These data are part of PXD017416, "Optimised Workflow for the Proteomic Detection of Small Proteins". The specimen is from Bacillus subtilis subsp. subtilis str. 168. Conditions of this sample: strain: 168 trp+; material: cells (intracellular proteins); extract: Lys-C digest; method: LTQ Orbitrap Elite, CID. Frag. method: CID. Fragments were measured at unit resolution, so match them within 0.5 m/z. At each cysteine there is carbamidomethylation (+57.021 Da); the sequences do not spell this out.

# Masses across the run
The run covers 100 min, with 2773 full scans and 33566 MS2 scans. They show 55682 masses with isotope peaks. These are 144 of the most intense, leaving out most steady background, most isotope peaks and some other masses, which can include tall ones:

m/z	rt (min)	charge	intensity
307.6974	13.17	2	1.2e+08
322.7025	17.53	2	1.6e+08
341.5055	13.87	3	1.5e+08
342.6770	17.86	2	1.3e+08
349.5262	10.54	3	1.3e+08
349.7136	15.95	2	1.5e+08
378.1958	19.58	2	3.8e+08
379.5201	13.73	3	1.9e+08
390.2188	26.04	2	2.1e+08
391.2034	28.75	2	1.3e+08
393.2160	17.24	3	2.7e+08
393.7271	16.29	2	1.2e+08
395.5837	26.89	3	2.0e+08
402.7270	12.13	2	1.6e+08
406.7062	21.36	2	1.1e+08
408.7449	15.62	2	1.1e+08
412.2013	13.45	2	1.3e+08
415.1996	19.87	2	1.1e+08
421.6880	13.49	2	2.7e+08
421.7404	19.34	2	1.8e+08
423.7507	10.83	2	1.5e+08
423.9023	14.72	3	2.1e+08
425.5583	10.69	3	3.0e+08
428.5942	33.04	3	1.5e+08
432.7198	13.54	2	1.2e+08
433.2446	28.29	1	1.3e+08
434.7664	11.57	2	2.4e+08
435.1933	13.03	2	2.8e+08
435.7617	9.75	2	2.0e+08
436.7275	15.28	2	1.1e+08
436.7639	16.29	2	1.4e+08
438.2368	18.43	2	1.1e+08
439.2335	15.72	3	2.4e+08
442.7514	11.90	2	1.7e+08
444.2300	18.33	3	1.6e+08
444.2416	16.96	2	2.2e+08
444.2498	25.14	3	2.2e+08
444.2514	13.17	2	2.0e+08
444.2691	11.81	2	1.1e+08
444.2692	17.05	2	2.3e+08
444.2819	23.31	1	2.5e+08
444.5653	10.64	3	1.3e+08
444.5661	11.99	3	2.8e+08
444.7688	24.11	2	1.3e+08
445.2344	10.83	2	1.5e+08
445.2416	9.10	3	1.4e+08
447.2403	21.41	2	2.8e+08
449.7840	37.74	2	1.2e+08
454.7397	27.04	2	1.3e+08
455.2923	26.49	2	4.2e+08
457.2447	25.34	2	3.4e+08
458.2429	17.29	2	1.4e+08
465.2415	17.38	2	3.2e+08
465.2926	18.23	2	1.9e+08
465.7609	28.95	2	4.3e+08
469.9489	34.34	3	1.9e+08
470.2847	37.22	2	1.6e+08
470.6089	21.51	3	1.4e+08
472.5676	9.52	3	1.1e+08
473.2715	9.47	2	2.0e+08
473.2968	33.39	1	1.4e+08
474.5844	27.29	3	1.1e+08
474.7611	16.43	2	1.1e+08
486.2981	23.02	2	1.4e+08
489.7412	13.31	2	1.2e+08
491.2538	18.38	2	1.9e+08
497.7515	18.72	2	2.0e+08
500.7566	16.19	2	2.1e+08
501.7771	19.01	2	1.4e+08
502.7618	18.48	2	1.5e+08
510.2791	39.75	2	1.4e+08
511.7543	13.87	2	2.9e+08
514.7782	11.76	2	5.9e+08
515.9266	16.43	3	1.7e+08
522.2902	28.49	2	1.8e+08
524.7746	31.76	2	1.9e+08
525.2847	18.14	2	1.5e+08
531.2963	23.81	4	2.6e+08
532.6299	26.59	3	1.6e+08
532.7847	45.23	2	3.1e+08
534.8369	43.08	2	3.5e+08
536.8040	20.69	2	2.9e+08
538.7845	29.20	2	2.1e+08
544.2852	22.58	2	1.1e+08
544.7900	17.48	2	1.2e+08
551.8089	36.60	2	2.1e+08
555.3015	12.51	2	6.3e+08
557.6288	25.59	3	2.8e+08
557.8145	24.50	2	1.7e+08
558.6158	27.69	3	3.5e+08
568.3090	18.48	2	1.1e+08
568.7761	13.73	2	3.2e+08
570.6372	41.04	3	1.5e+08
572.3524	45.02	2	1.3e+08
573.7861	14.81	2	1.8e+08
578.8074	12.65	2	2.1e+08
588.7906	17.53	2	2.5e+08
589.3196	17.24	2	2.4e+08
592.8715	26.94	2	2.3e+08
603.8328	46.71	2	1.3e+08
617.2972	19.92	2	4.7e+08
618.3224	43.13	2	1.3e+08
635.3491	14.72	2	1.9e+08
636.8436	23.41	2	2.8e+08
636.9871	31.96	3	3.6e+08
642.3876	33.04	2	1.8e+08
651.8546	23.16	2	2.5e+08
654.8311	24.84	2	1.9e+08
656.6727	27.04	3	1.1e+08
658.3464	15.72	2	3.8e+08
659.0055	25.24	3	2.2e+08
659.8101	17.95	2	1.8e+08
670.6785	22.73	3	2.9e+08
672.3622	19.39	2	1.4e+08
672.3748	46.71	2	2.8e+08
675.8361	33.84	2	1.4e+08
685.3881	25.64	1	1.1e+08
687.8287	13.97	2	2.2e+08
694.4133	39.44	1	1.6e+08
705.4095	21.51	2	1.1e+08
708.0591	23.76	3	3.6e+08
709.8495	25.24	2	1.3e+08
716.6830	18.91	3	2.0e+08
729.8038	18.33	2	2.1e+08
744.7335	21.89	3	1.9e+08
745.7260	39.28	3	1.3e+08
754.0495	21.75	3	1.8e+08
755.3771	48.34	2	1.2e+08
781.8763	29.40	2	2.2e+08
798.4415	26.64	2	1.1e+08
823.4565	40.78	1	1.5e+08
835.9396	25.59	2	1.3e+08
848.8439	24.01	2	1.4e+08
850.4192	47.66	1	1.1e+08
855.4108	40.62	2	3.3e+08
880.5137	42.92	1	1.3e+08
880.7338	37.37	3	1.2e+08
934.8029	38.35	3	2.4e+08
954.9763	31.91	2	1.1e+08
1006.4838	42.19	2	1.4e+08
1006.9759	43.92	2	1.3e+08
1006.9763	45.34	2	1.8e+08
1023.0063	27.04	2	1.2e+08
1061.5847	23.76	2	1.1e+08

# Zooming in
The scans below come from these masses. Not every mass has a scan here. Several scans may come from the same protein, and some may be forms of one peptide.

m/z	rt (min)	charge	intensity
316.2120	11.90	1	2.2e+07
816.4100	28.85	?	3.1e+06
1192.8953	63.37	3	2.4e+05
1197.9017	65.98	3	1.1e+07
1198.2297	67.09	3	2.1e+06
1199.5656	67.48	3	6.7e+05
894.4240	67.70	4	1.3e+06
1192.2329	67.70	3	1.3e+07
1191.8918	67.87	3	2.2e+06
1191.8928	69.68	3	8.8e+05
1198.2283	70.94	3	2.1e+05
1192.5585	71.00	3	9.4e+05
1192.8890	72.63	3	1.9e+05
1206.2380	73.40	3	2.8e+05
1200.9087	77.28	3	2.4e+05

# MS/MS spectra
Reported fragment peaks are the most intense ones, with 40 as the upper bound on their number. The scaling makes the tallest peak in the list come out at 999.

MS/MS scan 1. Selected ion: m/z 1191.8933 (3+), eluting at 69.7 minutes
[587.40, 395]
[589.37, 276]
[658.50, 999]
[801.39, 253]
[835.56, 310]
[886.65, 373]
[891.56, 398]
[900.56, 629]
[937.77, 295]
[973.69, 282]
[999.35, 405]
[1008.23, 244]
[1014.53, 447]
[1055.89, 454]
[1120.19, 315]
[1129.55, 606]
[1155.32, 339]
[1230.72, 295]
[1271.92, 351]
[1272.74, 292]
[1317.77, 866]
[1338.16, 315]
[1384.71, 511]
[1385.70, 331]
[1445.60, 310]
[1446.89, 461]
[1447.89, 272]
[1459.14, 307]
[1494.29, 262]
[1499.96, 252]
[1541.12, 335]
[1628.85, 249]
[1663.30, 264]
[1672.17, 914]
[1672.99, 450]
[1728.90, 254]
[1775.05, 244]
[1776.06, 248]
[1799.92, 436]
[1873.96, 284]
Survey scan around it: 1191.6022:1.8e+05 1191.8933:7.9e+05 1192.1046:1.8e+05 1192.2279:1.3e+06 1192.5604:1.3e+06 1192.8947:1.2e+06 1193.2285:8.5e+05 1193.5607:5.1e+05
Peaks accounted for:
y5: 587.40
y6: 658.50
b7-H2O: 801.39
y8: 886.65
b16-H2O 2+: 891.56
b16 2+ or b8-H2O: 900.56
b18-H2O 2+: 999.35
b18 2+: 1008.23
y9 or b9-H2O: 1014.53
b19-H2O 2+: 1055.89
b20-H2O 2+: 1120.19
y11: 1230.72
y23 2+: 1271.92
y12: 1317.77
b12-NH3: 1384.71
b12-NH3 iso1: 1385.70
y13: 1446.89
y13 iso1: 1447.89
b26 2+: 1459.14
b27 2+: 1494.29
y27 2+: 1499.96
b30 2+: 1672.17
b15: 1728.90
y16: 1775.05
y16 iso1: 1776.06
b16: 1799.92
Best match: M[Oxidation]SDLLQDVNQQLDQ[Ammonia-loss]TANTLESTDQDIANQIRG
Estimated confidence: unlikely
Could also be: M[Oxidation]SDLLQDVNQQ[Ammonia-loss]LDQTANTLESTDQDIANQIRG [unlikely]; M[Oxidation]SDLLQDVNQ[Ammonia-loss]QLDQTANTLESTDQDIANQIRG [unlikely]; M[Oxidation]SDLLQ[Ammonia-loss]DVNQQLDQTANTLESTDQDIANQIRG [unlikely]

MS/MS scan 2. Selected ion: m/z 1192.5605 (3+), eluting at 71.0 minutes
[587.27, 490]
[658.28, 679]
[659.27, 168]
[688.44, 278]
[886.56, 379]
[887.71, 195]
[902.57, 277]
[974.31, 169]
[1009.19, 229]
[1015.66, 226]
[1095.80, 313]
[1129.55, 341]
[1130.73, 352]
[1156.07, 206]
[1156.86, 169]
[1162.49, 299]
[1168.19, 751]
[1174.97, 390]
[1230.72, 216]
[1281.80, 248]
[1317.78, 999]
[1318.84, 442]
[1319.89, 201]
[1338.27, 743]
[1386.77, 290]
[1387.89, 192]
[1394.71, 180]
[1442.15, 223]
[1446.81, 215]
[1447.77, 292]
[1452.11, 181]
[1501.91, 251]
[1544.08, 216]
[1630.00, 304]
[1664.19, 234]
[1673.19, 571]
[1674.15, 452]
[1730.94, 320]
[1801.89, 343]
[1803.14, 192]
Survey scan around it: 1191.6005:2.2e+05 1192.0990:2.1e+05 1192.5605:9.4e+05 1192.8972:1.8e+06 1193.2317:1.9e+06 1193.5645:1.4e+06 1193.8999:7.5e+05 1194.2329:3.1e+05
Peaks accounted for:
y5: 587.27
y6: 658.28
y6 iso1: 659.27
b6: 688.44
y8: 886.56
y8 iso1: 887.71
b8: 902.57
y18 2+: 974.31
b18 2+: 1009.19
y20 2+: 1095.80
y10: 1129.55
y11: 1230.72
b23 2+: 1281.80
y12: 1317.78
y12 iso1: 1318.84
b12: 1386.77
b12 iso1: 1387.89
y13: 1446.81
b13: 1501.91
b30 2+: 1673.19
b15: 1730.94
b16: 1801.89
Best match: MSDLLQDVNQQ[Deamidated]LDQTANTLESTDQDIANQIRG
Estimated confidence: unlikely
Could also be: MSDLLQDVN[Deamidated]QQLDQTANTLESTDQDIANQIRG [unlikely]; MSDLLQDVNQ[Deamidated]QLDQTANTLESTDQDIANQIRG [unlikely]; MSDLLQDVNQQLDQ[Deamidated]TANTLESTDQDIANQIRG [unlikely]

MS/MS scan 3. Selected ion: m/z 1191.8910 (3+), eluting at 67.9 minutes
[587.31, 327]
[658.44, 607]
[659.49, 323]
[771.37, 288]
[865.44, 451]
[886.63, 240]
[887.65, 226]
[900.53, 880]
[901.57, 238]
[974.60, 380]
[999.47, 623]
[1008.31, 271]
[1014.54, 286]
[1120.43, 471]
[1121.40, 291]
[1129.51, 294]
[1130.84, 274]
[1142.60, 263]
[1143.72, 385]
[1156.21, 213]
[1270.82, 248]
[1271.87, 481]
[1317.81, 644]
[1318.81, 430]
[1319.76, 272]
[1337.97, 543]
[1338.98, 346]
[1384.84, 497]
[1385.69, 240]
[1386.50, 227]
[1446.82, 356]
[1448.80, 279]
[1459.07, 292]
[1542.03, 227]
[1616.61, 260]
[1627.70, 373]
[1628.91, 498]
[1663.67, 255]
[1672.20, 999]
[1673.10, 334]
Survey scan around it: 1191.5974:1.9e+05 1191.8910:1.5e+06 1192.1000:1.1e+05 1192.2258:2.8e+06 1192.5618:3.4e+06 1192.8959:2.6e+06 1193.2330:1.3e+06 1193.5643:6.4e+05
Peaks accounted for:
y5: 587.31
y6: 658.44
y6 iso1: 659.49
y7: 771.37
y8: 886.63
b16 2+: 900.53
b18 2+: 1008.31
y9: 1014.54
y10: 1129.51
b10-H2O: 1142.60
y21 2+: 1143.72
y23 2+: 1271.87
y12: 1317.81
y12 iso1: 1318.81
y13: 1446.82
b26 2+: 1459.07
b14: 1627.70
b30 2+: 1672.20
Best match: M[Oxidation]SDLLQDVNQQLDQ[Ammonia-loss]TANTLESTDQDIANQIRG
Estimated confidence: unlikely
Could also be: M[Oxidation]SDLLQ[Ammonia-loss]DVNQQLDQTANTLESTDQDIANQIRG [unlikely]

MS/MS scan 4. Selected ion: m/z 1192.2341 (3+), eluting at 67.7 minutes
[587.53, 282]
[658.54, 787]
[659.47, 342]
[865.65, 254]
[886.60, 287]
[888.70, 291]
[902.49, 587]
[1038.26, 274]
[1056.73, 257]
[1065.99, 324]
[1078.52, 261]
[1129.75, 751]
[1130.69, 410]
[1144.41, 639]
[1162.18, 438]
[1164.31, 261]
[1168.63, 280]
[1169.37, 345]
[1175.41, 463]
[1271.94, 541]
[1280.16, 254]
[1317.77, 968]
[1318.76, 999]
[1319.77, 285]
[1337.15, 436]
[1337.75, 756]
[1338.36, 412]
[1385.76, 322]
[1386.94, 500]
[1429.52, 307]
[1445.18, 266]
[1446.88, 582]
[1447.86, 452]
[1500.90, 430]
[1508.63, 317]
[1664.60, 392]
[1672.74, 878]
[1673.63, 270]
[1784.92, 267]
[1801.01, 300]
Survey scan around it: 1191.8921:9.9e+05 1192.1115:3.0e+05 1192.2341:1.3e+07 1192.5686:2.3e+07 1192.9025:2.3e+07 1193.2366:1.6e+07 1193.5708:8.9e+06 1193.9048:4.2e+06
Peaks accounted for:
y5: 587.53
y6: 658.54
y6 iso1: 659.47
b15 2+: 865.65
y8: 886.60
b8: 902.49
y19 2+: 1038.26
y10 or b20 2+: 1129.75
b21-H2O 2+: 1164.31
y23 2+: 1280.16
y12: 1317.77
y12 iso1: 1318.76
y24 2+: 1337.15
b12: 1385.76
y25 2+: 1386.94
y13: 1446.88
y13 iso1: 1447.86
b13: 1500.90
y27 2+: 1508.63
b30 2+: 1672.74
b16: 1801.01
Best match: MSDLLQDVNQQLDQTANTLESTDQDIANQIRG
Estimated confidence: probable

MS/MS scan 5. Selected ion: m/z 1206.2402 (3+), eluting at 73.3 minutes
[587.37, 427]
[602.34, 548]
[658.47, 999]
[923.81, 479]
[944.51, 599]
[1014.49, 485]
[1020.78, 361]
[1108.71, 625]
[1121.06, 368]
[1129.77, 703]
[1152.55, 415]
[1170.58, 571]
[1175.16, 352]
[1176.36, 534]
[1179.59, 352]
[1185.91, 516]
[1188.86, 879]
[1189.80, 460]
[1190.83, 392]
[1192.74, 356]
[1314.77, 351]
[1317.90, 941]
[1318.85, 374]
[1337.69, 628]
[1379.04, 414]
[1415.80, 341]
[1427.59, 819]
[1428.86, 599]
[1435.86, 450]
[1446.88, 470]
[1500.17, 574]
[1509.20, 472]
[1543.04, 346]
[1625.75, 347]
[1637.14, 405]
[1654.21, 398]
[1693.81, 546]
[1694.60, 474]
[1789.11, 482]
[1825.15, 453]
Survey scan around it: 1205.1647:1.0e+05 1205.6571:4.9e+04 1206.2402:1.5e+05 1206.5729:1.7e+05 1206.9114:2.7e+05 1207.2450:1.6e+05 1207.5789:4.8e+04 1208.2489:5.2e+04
Peaks accounted for:
y5: 587.37
b5: 602.34
y6: 658.47
y17 2+: 923.81
b8: 944.51
y9: 1014.49
y10: 1129.77
y21 2+: 1152.55
b11: 1314.77
y12: 1317.90
y12 iso1: 1318.85
b12: 1427.59
y13: 1446.88
b29 2+: 1637.14
Best match: [Delta:H(2)C(2)]-M[Oxidation]SDLLQDVNQQLDQTANTLESTDQDIANQIRG
Estimated confidence: unlikely

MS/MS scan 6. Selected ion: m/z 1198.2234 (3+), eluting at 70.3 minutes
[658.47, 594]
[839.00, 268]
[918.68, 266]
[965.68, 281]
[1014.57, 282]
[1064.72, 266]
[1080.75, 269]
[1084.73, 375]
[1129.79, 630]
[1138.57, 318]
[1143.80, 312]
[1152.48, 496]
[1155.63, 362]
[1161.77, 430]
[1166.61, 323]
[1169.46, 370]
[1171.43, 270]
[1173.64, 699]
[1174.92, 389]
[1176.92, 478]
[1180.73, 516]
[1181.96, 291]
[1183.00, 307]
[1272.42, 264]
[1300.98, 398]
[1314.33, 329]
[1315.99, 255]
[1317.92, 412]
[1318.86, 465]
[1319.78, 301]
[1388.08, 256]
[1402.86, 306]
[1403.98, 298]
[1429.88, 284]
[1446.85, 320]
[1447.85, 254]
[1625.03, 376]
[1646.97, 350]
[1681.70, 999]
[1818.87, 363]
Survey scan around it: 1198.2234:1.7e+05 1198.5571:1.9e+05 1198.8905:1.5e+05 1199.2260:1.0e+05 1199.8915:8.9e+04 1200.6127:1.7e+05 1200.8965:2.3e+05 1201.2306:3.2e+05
Peaks accounted for:
y6: 658.47
b8: 918.68
y18-H2O 2+: 965.68
y9 or b9-H2O: 1014.57
y10: 1129.79
b20 2+: 1138.57
b10: 1161.77
y23-H2O 2+: 1272.42
y12: 1317.92
y25 2+: 1388.08
b12: 1402.86
b12 iso1: 1403.98
y13-NH3: 1429.88
y13: 1446.85
y13 iso1: 1447.85
b29 2+: 1625.03
b30 2+: 1681.70
Best match: M[Oxidation]SDLLQDVNQ[Deamidated]QLDQTAN[Deamidated]TLESTDQDIANQIRG
Estimated confidence: unlikely
Could also be: M[Oxidation]SDLLQDVN[Deamidated]QQLDQTAN[Deamidated]TLESTDQDIANQIRG [unlikely]; M[Oxidation]SDLLQDVNQ[Deamidated]QLDQ[Deamidated]TANTLESTDQDIANQIRG [unlikely]; M[Oxidation]SDLLQDVN[Deamidated]QQLDQ[Deamidated]TANTLESTDQDIANQIRG [unlikely]

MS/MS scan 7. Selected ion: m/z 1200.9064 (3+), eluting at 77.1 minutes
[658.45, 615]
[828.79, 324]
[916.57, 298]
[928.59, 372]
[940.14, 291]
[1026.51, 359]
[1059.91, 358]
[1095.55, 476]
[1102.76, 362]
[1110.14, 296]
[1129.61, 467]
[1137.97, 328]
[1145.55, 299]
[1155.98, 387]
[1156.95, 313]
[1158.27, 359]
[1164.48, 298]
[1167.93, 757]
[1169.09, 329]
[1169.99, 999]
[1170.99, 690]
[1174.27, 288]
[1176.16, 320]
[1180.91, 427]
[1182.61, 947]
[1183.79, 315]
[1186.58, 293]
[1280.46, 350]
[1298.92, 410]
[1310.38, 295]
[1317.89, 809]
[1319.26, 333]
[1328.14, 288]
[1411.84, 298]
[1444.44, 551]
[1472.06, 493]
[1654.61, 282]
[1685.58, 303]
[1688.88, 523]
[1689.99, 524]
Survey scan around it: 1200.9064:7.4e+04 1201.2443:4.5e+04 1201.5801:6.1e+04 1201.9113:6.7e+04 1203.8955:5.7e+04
Peaks accounted for:
y6: 658.45
b8: 928.59
y20 2+: 1095.55
y10: 1129.61
y23 2+: 1280.46
b11: 1298.92
y12: 1317.89
b12: 1411.84
y26 2+: 1444.44
b30 2+: 1685.58
Best match: [Delta:H(2)C(2)]-MSDLLQDVNQQLDQTANTLESTDQDIANQIRG
Estimated confidence: unlikely

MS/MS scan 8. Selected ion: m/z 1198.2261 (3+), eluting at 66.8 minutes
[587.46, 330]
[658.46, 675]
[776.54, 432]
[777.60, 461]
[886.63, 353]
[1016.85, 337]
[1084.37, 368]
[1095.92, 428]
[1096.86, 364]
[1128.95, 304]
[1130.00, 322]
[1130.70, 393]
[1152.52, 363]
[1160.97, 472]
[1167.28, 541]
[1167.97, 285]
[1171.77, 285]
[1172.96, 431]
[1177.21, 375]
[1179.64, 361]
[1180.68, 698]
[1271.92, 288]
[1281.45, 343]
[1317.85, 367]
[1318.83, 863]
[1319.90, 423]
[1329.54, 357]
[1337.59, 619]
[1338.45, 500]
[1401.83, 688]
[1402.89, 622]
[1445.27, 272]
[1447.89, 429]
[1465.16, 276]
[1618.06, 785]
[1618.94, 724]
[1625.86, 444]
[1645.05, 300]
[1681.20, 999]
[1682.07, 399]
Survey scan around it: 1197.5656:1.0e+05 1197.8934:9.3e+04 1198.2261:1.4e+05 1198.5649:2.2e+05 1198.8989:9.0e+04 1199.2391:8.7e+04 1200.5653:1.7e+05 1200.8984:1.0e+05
Peaks accounted for:
y5: 587.46
y6: 658.46
y8: 886.63
y10: 1130.70
b21-H2O 2+: 1172.96
y23 2+: 1281.45
y12: 1318.83
y12 iso1: 1319.90
y26 2+: 1445.27
y13: 1447.89
Best match: M[Oxidation]SDLLQDVNQQ[Deamidated]LDQTANTLESTDQ[Deamidated]DIANQIRG
Estimated confidence: unlikely
Could also be: M[Oxidation]SDLLQDVNQ[Deamidated]QLDQTANTLESTDQ[Deamidated]DIANQIRG [unlikely]; M[Oxidation]SDLLQDVN[Deamidated]QQLDQTANTLESTDQ[Deamidated]DIANQIRG [unlikely]; M[Oxidation]SDLLQ[Deamidated]DVNQQLDQTANTLESTDQ[Deamidated]DIANQIRG [unlikely]

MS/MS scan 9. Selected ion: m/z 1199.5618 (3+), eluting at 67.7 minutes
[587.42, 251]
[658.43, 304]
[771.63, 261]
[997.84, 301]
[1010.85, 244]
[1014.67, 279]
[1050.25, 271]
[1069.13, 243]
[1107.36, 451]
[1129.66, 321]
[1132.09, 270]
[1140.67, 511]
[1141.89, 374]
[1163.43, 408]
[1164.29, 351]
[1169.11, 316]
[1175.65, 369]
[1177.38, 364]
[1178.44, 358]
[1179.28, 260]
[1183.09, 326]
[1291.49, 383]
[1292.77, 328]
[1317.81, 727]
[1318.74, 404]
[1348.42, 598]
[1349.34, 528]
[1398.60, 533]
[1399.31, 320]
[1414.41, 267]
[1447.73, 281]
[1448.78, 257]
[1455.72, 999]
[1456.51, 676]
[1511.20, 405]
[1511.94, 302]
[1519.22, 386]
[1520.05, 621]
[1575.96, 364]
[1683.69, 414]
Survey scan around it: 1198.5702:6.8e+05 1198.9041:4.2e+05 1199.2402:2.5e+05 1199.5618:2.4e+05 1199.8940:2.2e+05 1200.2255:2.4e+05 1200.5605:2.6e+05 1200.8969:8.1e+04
Peaks accounted for:
y5: 587.42
y6: 658.43
y7: 771.63
b18-H2O 2+ or b18-NH3 2+: 1010.85
y9: 1014.67
y10: 1129.66
b20 2+: 1140.67
y21 2+: 1163.43
y23 2+: 1291.49
y12: 1317.81
y12 iso1: 1318.74
y24 2+: 1348.42
y27 2+: 1519.22
y28 2+: 1575.96
b30 2+: 1683.69
Best match: MSDLLQDVNQQLDQTANTLESTDQDIANQIRG with a sodium ion in place of a proton (+21.982 Da) (unlocalised)
Estimated confidence: possible

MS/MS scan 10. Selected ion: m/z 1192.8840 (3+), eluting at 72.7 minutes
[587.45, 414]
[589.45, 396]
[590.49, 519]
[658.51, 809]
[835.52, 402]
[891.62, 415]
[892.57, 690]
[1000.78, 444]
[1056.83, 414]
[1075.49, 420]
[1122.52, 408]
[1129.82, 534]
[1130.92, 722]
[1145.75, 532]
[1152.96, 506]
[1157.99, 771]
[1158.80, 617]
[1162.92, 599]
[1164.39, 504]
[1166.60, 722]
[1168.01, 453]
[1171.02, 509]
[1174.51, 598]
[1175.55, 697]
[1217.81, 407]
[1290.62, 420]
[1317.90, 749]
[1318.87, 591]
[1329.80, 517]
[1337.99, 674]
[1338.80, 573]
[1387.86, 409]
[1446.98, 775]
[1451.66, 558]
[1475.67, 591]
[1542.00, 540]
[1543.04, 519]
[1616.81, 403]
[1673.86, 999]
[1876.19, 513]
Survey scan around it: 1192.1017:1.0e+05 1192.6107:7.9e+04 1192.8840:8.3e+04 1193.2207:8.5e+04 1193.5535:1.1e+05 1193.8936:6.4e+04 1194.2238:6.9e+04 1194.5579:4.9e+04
Peaks accounted for:
y5: 587.45
y6: 658.51
b18-H2O 2+: 1000.78
y10: 1129.82
b20 2+: 1130.92
b21 2+: 1174.51
y12: 1317.90
y12 iso1: 1318.87
y25 2+: 1387.86
y13: 1446.98
b29 2+: 1616.81
Best match: MSDLLQDVNQQLDQ[Deamidated]TAN[Deamidated]TLESTDQDIANQIRG
Estimated confidence: unlikely
Could also be: MSDLLQDVN[Deamidated]QQLDQTAN[Deamidated]TLESTDQDIANQIRG [unlikely]; MSDLLQDVNQ[Deamidated]QLDQTAN[Deamidated]TLESTDQDIANQIRG [unlikely]; MSDLLQDVN[Deamidated]QQLDQ[Deamidated]TANTLESTDQDIANQIRG [unlikely]

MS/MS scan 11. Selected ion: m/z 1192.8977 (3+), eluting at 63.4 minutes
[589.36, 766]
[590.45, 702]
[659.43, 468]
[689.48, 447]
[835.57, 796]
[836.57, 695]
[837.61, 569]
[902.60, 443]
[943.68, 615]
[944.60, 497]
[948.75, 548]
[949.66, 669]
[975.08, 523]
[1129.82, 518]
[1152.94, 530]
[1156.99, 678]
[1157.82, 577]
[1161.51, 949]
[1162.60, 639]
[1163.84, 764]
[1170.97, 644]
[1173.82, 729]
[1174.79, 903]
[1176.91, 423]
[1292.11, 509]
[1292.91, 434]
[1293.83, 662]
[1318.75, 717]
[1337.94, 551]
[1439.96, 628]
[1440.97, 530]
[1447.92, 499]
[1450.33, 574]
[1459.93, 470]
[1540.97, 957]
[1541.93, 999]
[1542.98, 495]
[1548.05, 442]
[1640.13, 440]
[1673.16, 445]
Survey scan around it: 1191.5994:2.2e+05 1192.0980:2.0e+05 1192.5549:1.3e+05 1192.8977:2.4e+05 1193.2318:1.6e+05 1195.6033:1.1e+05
Peaks accounted for:
y6: 659.43
b8: 902.60
b17-H2O 2+: 949.66
y18 2+: 975.08
y21 2+: 1152.94
b21 2+: 1173.82
y12: 1318.75
y24 2+: 1337.94
b26 2+: 1459.93
b30 2+: 1673.16
Best match: MSDLLQDVNQQLDQTAN[Deamidated]TLESTDQDIAN[Deamidated]QIRG
Estimated confidence: unlikely
Could also be: MSDLLQDVNQQLDQTAN[Deamidated]TLESTDQDIANQ[Deamidated]IRG [unlikely]; MSDLLQDVNQQLDQTANTLESTDQDIAN[Deamidated]QIRG as its M+1 isotope [unlikely]

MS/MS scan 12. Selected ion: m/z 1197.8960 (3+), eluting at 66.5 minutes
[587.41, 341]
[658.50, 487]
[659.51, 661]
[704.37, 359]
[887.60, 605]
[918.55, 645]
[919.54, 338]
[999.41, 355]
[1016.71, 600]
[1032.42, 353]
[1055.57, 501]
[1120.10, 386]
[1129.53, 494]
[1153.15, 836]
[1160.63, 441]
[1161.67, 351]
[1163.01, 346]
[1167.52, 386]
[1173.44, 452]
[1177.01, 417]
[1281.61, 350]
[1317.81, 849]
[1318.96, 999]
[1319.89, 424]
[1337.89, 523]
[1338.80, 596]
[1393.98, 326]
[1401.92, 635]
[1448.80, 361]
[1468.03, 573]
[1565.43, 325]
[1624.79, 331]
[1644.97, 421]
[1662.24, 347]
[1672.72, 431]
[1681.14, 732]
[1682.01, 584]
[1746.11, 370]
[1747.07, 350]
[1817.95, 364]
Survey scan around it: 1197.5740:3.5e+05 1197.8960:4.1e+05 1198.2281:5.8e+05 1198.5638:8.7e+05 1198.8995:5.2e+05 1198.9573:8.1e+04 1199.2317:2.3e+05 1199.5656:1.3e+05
Peaks accounted for:
y5: 587.41
y6: 658.50
y12 2+: 659.51
b6: 704.37
b8: 918.55
b8 iso1: 919.54
y10: 1129.53
b10: 1160.63
b10 iso1: 1161.67
y12: 1317.81
y24 2+: 1337.89
b12: 1401.92
b26 2+: 1468.03
y28 2+: 1565.43
b30 2+: 1681.14
b16: 1817.95
Best match: M[Oxidation]SDLLQDVNQQLDQ[Deamidated]TANTLESTDQDIANQIRG
Estimated confidence: unlikely
Could also be: M[Oxidation]SDLLQDVNQ[Deamidated]QLDQTANTLESTDQDIANQIRG [unlikely]; M[Oxidation]SDLLQDVNQQ[Deamidated]LDQTANTLESTDQDIANQIRG [unlikely]; M[Oxidation]SDLLQDVNQQLDQTAN[Deamidated]TLESTDQDIANQIRG [unlikely]

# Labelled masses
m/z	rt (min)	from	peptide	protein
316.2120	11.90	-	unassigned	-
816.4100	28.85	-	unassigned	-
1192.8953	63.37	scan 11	MSDLLQDVNQQLDQTAN[Deamidated]TLESTDQDIAN[Deamidated]QIRG (only a guess)	yukE, if the peptide is right
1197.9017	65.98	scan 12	M[Oxidation]SDLLQDVNQQLDQ[Deamidated]TANTLESTDQDIANQIRG (only a guess)	yukE, if the peptide is right
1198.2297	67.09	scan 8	M[Oxidation]SDLLQDVNQQ[Deamidated]LDQTANTLESTDQ[Deamidated]DIANQIRG (only a guess)	yukE, if the peptide is right
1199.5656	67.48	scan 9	MSDLLQDVNQQLDQTANTLESTDQDIANQIRG, carrying a sodium ion in place of a proton (+21.982 Da) at an undetermined site (only a guess)	yukE, if the peptide is right
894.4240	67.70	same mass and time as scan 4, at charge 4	MSDLLQDVNQQLDQTANTLESTDQDIANQIRG	yukE
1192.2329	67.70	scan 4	MSDLLQDVNQQLDQTANTLESTDQDIANQIRG	yukE
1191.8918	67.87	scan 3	M[Oxidation]SDLLQDVNQQLDQ[Ammonia-loss]TANTLESTDQDIANQIRG (only a guess)	yukE, if the peptide is right
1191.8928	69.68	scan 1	M[Oxidation]SDLLQDVNQQLDQ[Ammonia-loss]TANTLESTDQDIANQIRG (only a guess)	yukE, if the peptide is right
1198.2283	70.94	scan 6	M[Oxidation]SDLLQDVNQ[Deamidated]QLDQTAN[Deamidated]TLESTDQDIANQIRG (only a guess)	yukE, if the peptide is right
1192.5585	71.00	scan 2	MSDLLQDVNQQ[Deamidated]LDQTANTLESTDQDIANQIRG (only a guess)	yukE, if the peptide is right
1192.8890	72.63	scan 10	MSDLLQDVNQQLDQ[Deamidated]TAN[Deamidated]TLESTDQDIANQIRG (only a guess)	yukE, if the peptide is right
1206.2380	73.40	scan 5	[Delta:H(2)C(2)]-M[Oxidation]SDLLQDVNQQLDQTANTLESTDQDIANQIRG (only a guess)	yukE, if the peptide is right
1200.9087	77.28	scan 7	[Delta:H(2)C(2)]-MSDLLQDVNQQLDQTANTLESTDQDIANQIRG (only a guess)	yukE, if the peptide is right